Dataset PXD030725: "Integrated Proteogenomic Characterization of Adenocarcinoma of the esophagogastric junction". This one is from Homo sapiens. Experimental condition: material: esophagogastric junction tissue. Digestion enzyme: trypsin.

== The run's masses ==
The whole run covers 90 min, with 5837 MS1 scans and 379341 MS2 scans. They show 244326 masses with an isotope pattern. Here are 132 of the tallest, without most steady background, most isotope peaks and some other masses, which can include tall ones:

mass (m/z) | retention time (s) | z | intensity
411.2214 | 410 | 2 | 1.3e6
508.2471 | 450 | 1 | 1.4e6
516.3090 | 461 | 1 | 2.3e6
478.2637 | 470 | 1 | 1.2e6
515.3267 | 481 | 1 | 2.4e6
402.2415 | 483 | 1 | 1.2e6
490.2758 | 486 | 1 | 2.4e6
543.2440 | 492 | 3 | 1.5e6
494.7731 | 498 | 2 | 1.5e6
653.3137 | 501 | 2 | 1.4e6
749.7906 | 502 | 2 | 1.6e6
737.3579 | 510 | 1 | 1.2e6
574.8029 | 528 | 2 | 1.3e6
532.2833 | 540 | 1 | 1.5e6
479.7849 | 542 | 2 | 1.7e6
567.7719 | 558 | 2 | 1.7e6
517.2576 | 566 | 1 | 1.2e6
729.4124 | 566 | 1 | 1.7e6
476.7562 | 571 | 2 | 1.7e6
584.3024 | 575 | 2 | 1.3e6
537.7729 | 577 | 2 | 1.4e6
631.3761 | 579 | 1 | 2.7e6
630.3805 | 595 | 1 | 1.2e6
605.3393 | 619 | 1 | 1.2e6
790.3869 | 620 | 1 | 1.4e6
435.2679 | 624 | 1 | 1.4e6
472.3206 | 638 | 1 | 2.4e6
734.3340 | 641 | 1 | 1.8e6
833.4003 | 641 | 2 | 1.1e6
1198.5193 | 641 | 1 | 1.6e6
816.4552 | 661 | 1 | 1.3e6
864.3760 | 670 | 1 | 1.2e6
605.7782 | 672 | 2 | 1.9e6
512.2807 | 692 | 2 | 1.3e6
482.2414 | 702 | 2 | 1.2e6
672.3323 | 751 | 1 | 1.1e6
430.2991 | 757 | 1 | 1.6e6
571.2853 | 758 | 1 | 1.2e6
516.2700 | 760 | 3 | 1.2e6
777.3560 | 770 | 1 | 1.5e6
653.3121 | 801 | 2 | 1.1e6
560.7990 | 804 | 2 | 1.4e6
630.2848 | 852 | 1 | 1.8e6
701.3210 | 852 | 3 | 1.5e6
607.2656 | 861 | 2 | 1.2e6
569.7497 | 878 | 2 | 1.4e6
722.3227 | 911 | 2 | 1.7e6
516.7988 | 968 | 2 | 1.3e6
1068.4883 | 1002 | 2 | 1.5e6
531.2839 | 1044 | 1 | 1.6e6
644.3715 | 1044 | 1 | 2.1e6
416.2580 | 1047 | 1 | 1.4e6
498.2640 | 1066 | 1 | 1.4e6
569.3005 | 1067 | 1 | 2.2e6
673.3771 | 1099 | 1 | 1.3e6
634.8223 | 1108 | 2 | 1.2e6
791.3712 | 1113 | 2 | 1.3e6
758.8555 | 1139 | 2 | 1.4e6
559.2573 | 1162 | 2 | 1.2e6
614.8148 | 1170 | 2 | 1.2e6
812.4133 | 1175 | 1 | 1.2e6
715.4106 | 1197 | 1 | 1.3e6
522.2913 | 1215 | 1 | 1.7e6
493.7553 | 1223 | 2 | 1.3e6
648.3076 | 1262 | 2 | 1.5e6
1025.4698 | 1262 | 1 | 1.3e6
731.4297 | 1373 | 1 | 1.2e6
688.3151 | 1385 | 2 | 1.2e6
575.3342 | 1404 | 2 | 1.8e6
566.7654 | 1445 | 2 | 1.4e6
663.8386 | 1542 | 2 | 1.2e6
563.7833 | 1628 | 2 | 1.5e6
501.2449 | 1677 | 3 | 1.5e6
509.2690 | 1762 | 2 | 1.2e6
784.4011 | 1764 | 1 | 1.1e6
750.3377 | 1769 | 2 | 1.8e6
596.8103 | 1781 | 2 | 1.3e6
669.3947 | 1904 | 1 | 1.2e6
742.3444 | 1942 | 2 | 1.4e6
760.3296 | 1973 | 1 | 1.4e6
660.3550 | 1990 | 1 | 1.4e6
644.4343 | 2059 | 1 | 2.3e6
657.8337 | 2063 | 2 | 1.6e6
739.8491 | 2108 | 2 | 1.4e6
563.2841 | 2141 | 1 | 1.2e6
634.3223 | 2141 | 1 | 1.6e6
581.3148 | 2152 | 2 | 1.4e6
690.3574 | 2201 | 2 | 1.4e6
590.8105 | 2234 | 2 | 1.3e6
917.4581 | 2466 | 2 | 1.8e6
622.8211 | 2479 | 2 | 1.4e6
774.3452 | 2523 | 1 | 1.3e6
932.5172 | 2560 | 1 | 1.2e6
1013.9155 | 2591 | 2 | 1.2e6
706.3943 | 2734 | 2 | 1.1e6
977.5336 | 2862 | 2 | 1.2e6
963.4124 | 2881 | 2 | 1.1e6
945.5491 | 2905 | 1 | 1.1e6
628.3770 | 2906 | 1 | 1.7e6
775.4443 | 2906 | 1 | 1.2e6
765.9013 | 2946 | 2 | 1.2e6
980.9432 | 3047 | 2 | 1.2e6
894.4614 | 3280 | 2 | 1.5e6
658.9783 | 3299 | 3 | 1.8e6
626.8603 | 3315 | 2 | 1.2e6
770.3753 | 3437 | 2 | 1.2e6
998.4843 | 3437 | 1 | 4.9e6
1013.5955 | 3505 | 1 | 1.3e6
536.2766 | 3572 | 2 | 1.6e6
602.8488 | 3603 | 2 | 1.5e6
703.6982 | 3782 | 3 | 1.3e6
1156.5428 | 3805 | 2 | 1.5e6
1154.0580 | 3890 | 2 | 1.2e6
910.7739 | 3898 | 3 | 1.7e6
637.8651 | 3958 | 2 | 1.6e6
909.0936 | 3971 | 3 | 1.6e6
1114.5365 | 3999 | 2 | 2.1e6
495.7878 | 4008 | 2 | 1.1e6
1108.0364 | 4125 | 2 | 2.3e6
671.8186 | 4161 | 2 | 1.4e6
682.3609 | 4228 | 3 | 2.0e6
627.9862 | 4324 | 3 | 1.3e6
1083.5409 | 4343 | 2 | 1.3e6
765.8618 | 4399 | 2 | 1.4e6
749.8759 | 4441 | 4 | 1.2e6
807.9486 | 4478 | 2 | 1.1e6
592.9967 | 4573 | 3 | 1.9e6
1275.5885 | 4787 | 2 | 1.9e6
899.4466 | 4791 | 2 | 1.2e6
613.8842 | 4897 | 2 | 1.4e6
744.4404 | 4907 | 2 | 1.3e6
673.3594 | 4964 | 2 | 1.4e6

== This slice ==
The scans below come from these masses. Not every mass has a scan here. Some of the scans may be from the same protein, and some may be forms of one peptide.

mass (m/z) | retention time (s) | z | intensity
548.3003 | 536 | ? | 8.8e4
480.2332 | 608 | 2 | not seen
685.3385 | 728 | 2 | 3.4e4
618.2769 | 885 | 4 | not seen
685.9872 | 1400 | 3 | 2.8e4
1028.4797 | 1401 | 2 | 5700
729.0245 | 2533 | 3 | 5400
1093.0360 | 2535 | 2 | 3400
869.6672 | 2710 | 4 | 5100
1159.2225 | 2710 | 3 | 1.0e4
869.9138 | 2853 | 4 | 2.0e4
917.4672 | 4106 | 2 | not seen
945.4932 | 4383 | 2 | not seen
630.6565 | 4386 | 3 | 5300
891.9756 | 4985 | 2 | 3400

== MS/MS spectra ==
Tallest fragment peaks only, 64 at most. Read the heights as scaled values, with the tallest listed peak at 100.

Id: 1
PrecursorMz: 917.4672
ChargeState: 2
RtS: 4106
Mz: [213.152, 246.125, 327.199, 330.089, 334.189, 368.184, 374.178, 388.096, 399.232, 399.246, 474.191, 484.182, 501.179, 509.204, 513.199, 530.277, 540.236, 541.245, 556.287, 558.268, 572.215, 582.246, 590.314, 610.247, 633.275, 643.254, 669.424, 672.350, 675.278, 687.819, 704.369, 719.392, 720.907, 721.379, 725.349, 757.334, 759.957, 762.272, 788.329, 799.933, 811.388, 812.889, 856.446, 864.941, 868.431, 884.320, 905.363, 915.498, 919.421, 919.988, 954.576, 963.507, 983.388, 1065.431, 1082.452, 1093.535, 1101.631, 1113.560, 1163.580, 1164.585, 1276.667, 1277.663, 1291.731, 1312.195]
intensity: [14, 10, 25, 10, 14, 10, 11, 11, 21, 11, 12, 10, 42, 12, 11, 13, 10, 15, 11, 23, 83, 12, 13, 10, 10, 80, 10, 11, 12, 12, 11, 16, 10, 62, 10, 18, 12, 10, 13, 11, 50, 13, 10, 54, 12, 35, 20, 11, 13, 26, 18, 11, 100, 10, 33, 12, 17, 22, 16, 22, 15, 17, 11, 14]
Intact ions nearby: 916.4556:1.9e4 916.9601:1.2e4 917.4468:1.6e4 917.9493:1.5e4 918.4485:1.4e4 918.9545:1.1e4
Assignment: LVNAC(+57.02)LAEELPHIHAF [85%]
Source protein: BolA-like protein 2 (BOLA2, Q9H3K6)
Peaks accounted for: 721.379 is y6, 811.388 is y14^2, 327.199 is b3, 558.268 is b5, 1113.560 is b10, 1164.585 is y10 iso1, 1277.663 is y11 iso1, 1163.580 is y10, 1276.667 is y11, 541.245 is b5-NH3, 530.277 is a5, 374.178 is y3, 963.507 is y8

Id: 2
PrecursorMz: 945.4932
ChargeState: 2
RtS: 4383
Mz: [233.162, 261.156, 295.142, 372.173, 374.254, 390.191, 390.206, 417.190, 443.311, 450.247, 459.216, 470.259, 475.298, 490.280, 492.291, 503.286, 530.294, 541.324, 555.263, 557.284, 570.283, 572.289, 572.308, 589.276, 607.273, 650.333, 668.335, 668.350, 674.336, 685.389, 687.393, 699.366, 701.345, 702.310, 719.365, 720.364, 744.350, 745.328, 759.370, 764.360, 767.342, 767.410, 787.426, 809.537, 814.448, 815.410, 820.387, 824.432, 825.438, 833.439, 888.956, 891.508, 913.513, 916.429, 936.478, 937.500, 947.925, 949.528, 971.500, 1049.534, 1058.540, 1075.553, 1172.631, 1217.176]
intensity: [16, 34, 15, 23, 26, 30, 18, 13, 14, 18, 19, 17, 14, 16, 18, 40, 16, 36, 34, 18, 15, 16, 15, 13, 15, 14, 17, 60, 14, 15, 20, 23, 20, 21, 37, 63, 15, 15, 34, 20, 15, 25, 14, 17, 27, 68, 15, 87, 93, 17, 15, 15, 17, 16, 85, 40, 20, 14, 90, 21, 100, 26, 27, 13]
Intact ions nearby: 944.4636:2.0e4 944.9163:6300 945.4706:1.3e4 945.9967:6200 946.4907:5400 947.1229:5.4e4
Assignment: IFLEESLSFGVLGEHGR [99%]
Source protein: Serine palmitoyltransferase 1 (SPTLC1, O15269)
Peaks accounted for: 1058.540 is y10, 971.500 is y9, 824.432 is y8, 936.478 is parent-H2O^2, 815.410 is y15^2, 668.350 is y6, 503.286 is b4, 719.365 is b6, 261.156 is b2, 555.263 is y5, 814.448 is b7-H2O, 767.410 is y7, 701.345 is b6-H2O, 233.162 is a2, 888.956 is y16^2, 650.333 is y6-H2O

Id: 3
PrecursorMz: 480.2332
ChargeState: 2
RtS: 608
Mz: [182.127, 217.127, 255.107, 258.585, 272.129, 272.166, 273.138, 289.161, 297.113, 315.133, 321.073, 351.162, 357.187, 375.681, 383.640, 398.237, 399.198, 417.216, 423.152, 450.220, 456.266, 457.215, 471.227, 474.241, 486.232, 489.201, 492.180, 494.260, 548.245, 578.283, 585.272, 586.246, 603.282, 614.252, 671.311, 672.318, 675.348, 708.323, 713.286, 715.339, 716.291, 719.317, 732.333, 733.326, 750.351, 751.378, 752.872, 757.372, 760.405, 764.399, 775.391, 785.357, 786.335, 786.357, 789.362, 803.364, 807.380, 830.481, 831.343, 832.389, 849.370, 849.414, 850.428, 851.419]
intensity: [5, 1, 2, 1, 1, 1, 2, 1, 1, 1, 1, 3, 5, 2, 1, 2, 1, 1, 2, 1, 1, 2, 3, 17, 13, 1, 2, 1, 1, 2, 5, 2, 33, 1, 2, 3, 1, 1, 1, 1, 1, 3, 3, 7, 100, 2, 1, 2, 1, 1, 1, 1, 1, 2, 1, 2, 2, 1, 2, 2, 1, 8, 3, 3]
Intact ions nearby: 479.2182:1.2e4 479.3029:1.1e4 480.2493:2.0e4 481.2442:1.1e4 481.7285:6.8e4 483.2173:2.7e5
Assignment: not identified

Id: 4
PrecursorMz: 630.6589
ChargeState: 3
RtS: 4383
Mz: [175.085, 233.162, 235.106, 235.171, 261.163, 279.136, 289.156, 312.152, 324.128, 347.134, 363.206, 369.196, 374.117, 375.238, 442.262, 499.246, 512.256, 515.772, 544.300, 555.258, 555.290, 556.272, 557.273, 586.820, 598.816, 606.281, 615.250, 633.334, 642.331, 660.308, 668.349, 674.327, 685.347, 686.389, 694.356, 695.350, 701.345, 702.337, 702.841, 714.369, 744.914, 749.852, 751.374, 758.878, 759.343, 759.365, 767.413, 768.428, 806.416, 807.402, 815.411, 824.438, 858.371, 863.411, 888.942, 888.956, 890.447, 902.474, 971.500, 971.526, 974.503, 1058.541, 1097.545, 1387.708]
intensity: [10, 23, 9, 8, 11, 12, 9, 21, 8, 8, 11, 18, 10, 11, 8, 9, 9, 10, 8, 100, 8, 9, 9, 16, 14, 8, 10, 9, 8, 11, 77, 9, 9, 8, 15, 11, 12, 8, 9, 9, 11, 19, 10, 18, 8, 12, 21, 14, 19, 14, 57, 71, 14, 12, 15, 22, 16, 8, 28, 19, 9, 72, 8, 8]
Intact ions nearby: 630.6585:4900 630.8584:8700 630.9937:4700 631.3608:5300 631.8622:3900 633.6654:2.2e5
Same neutral mass as scan 2, at another charge and at about the same time. Recurring here: scan 2's y5, y6, y7, y8, y9, y10, y15^2 and y16^2.
Assignment: IFLEESLSFGVLGEHGR [99%]
Source protein: Serine palmitoyltransferase 1 (SPTLC1, O15269)
Peaks accounted for: 555.258 is y5, 668.349 is y6, 1058.541 is y10, 824.438 is y8, 815.411 is y15^2, 971.500 is y9, 233.162 is a2, 767.413 is y7, 806.416 is y8-H2O, 758.878 is y14^2, 369.196 is y3, 694.356 is y13^2, 888.942 is y16^2, 807.402 is y8-NH3, 701.345 is b6-H2O, 261.163 is b2, 235.106 is internal-SF, 685.347 is y13-H2O^2, 1387.708 is y13, 324.128 is internal-GEH

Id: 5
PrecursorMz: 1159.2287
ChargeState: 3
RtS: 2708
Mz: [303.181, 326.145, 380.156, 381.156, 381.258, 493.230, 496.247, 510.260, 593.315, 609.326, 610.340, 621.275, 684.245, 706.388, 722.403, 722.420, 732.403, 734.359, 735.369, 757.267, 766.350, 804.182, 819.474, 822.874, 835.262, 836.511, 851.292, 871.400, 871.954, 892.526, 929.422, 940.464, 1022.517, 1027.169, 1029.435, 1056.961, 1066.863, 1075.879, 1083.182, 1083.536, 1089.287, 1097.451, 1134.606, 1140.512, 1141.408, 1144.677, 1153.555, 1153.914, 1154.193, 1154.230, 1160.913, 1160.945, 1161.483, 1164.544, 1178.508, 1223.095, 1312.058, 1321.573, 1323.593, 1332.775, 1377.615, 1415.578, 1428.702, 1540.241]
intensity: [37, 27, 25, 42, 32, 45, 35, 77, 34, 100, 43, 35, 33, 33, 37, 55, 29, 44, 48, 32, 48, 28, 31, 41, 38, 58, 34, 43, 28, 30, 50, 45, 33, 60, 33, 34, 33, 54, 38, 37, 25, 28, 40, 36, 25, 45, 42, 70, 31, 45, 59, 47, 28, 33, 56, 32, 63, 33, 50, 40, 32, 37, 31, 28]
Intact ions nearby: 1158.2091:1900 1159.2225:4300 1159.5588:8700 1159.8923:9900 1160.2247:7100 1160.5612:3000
Assignment: NNPAIVIIGNNGQIHYDHQNDGASQALASC(+57.02)QR [90%]
Source protein: Protein ERGIC-53 (LMAN1, P49257)
Peaks accounted for: 609.326 is b6, 510.260 is b5, 1312.058 is y24-H2O^2, 1178.508 is y21^2, 722.420 is b7, 734.359 is y6, 1153.555 is parent-NH3^3, 303.181 is y2, 621.275 is y5, 1029.435 is y18^2, 1164.544 is b21^2, 1377.615 is y13, 892.526 is b9, 1540.241 is y28^2, 326.145 is b3, 380.156 is b4-NH3

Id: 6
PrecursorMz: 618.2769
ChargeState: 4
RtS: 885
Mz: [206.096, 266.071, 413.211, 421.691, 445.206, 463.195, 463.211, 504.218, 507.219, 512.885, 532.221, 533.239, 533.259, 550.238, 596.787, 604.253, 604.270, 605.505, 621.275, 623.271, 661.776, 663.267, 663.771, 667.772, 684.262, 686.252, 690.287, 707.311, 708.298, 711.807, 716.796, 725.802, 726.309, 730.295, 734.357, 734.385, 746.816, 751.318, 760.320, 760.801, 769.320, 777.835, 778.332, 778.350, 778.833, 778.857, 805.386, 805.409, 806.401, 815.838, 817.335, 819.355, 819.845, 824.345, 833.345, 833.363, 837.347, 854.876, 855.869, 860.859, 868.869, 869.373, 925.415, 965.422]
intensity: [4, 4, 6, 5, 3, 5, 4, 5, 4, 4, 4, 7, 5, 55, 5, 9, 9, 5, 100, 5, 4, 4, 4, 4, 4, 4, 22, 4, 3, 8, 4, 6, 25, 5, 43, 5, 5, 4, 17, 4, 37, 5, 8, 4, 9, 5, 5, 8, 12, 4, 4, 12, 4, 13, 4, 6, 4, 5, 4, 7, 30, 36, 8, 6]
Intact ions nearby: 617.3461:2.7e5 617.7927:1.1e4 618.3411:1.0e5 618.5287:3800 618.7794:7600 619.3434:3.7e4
Assignment: NGQIHYDHQNDGASQALASC(+57.02)QR [99%]
Source protein: Protein ERGIC-53 (LMAN1, P49257)
Peaks accounted for: 621.275 is y5, 550.238 is y4, 734.357 is y6, 769.320 is b14^2, 869.373 is b16^2 iso1, 868.869 is b16^2, 690.287 is b12^2, 760.320 is b14-H2O^2, 824.345 is b15-H2O^2, 604.270 is b10^2, 604.253 is y5-NH3, 805.409 is y7, 925.415 is b17^2, 533.239 is b5-NH3, 725.802 is b13^2, 965.422 is b8, 413.211 is b4, 532.221 is y4-H2O, 833.345 is b15^2, 716.796 is b13-H2O^2, 661.776 is b11^2, 760.801 is b14-NH3^2, 463.211 is y3

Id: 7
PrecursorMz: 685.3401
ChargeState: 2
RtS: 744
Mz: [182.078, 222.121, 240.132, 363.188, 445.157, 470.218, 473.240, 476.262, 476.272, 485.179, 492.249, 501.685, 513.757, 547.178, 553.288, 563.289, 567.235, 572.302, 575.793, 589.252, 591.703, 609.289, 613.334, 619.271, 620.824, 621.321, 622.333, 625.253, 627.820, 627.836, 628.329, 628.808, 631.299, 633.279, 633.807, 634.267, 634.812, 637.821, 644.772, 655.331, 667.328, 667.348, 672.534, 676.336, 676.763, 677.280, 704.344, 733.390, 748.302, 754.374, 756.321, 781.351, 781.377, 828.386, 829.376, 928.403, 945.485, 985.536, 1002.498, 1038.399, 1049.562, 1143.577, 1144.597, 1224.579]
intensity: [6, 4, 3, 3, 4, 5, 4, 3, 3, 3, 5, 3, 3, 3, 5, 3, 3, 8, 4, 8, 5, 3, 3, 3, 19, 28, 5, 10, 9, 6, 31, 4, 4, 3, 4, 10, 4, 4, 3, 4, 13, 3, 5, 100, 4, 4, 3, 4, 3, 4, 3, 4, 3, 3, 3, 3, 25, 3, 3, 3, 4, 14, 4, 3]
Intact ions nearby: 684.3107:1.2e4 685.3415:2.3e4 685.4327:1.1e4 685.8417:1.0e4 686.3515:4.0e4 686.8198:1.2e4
Assignment: EPPTPDKEISEK [90%]
Source protein: Protein ERGIC-53 (LMAN1, P49257)
Peaks accounted for: 676.336 is parent-H2O^2, 621.321 is y11^2 iso1, 945.485 is y8, 620.824 is y11^2, 1143.577 is y10, 572.302 is y10^2, 473.240 is y8^2, 563.289 is y10-H2O^2, 363.188 is y3, 619.271 is b6-H2O, 476.272 is y4

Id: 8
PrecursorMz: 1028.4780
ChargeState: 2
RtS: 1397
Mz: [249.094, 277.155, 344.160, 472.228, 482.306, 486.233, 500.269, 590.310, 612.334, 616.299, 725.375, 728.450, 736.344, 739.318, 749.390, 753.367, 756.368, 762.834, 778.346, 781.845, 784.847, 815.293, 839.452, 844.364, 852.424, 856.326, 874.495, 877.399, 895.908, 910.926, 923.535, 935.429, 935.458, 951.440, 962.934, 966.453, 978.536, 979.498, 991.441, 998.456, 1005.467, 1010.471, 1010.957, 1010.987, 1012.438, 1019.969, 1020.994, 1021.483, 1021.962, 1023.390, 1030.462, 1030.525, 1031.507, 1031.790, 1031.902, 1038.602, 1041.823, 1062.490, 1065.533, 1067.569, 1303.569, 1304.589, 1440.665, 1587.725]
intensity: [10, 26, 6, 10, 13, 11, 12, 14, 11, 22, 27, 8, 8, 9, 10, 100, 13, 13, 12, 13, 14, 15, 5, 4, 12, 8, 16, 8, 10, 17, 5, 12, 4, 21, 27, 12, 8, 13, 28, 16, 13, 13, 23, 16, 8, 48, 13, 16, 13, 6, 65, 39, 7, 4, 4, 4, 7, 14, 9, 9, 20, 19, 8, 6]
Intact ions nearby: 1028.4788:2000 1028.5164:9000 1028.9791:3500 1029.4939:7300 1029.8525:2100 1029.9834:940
Assignment: LVSGMQHPGSAGGVYETTQH [85%]
Source protein: Protein ERGIC-53 (LMAN1, P49257)
Peaks accounted for: 753.367 is b7, 1019.969 is parent-NH3^2, 991.441 is y9, 725.375 is a7, 962.934 is y19-H2O^2, 1303.569 is y13, 1062.490 is y10, 784.847 is y15^2, 778.346 is y6, 486.233 is y4, 1065.533 is b11, 736.344 is b7-NH3, 877.399 is y7, 1440.665 is y14

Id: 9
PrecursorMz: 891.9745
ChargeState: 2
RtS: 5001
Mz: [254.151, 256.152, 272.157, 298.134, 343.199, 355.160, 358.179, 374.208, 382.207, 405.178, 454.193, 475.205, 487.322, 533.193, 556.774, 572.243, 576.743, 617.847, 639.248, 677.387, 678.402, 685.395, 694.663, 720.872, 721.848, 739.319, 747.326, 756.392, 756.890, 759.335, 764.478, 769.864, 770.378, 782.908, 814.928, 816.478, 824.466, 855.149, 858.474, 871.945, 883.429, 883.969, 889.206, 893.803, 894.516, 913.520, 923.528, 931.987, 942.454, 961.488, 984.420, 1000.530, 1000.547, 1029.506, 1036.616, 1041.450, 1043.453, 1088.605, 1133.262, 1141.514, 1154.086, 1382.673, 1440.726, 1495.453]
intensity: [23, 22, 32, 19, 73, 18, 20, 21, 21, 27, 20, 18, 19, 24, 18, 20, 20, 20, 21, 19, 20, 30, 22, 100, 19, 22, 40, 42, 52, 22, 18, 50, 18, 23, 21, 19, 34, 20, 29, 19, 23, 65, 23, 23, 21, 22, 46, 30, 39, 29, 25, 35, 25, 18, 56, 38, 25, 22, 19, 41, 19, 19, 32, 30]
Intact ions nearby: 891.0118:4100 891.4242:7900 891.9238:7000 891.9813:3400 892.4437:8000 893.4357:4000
Assignment: LDNQFELVFVVGFQK [90%]
Source protein: Signal recognition particle receptor subunit alpha (SRPRA, P08240)
Peaks accounted for: 1036.616 is y9, 923.528 is y8, 747.326 is b6, 942.454 is b8-NH3, 824.466 is y7, 454.193 is b4-NH3, 677.387 is y6

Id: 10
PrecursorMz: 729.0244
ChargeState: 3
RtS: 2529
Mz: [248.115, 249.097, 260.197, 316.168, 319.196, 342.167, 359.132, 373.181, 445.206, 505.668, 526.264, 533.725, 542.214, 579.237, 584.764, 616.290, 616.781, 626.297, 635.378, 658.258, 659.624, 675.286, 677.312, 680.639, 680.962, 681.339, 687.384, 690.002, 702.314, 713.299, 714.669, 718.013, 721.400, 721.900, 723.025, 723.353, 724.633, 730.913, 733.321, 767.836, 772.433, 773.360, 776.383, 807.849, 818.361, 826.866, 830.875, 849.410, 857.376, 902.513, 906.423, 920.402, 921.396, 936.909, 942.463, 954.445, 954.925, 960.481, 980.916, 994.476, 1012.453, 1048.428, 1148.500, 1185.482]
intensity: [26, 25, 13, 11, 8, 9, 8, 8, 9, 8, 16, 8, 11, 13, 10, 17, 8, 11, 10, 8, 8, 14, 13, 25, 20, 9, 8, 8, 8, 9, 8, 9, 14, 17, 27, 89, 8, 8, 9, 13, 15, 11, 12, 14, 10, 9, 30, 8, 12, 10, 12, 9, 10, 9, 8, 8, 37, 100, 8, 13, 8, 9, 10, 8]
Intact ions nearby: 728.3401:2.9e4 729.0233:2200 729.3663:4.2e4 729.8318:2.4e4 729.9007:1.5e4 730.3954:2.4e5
Assignment: QHPGSAGGVYETTQHFIDIK [90%]
Source protein: Protein ERGIC-53 (LMAN1, P49257)
Peaks accounted for: 960.481 is y18^2, 723.353 is parent-NH3^3, 954.925 is b18-NH3^2, 723.025 is parent-H2O^3, 248.115 is b2-H2O, 249.097 is b2-NH3, 772.433 is y6, 675.286 is b8-NH3, 260.197 is y2, 635.378 is y5, 954.445 is b10

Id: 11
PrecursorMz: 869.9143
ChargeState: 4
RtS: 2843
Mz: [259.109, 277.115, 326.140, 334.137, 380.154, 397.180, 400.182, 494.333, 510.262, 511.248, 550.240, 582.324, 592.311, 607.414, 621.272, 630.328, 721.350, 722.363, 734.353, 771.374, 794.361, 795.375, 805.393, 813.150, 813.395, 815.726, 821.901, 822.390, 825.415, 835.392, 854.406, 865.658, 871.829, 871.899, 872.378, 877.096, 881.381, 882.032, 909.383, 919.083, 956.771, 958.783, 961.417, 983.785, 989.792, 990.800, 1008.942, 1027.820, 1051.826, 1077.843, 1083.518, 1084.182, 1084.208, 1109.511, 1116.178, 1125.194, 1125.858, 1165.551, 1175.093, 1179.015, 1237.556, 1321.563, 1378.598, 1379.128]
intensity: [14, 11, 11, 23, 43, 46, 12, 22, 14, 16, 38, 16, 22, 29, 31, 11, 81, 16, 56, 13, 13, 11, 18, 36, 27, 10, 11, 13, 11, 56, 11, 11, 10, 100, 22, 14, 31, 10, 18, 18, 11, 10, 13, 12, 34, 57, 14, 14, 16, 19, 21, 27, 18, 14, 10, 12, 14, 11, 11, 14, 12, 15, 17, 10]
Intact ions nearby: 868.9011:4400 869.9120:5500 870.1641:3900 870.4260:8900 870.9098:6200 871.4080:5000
Against scan 5, the neutral mass is about 0.96 Da heavier. Shared peaks include scan 5's b3, b5, y5 and y6. Moved by the same mass, divided by the ion's charge: scan 5's y13 to 1378.598, y21^2 to 1179.015.
Assignment: NNPAIVIIGNNGQIHYDHQN(+0.98)DGASQALASC(+57.02)QR [75%]; else NNPAIVIIGNNGQIHYDHQNDGASQ(+0.98)ALASC(+57.02)QR [10%]
Too few site-determining ions to place the modification firmly.
Source protein: Protein ERGIC-53 (LMAN1, P49257)
Fragments explained for the leading candidate: 734.353 is y6, 397.180 is b4, 380.154 is b4-NH3, 550.240 is y4, 989.792 is y27^3, 621.272 is y5, 881.381 is y24^3, 607.414 is internal-PAIVII, 592.311 is b6-NH3, 494.333 is internal-PAIVI, 1083.518 is y30^3, 919.083 is y25^3, 805.393 is y7, 1378.598 is y13, 1321.563 is y24^2, 1179.015 is y21^2, 510.262 is b5, 961.417 is y17^2, 956.771 is y26^3, 865.658 is parent-NH3^4, 326.140 is b3

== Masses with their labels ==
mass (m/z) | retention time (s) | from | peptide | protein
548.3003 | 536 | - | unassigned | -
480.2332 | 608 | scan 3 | unassigned | -
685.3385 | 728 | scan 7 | EPPTPDKEISEK | LMAN1
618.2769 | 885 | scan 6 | NGQIHYDHQNDGASQALASC(+57.02)QR | LMAN1
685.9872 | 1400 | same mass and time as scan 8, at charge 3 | LVSGMQHPGSAGGVYETTQH | LMAN1
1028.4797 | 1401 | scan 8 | LVSGMQHPGSAGGVYETTQH | LMAN1
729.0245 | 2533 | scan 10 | QHPGSAGGVYETTQHFIDIK | LMAN1
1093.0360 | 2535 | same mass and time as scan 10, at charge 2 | QHPGSAGGVYETTQHFIDIK | LMAN1
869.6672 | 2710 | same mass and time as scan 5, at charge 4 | NNPAIVIIGNNGQIHYDHQNDGASQALASC(+57.02)QR | LMAN1
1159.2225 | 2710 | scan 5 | NNPAIVIIGNNGQIHYDHQNDGASQALASC(+57.02)QR | LMAN1
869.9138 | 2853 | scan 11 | NNPAIVIIGNNGQIHYDHQN(+0.98)DGASQALASC(+57.02)QR (site uncertain) | LMAN1
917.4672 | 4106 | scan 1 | LVNAC(+57.02)LAEELPHIHAF | BOLA2
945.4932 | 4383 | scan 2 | IFLEESLSFGVLGEHGR | SPTLC1
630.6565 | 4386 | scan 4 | IFLEESLSFGVLGEHGR | SPTLC1
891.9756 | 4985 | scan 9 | LDNQFELVFVVGFQK | SRPRA

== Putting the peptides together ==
- Scans 5, 6, 7, 8, 10 and 11: 5 peptides of Protein ERGIC-53 (LMAN1, P49257). These scans cover residues 161-192, 273-284 and 416-440 of its 510 residues.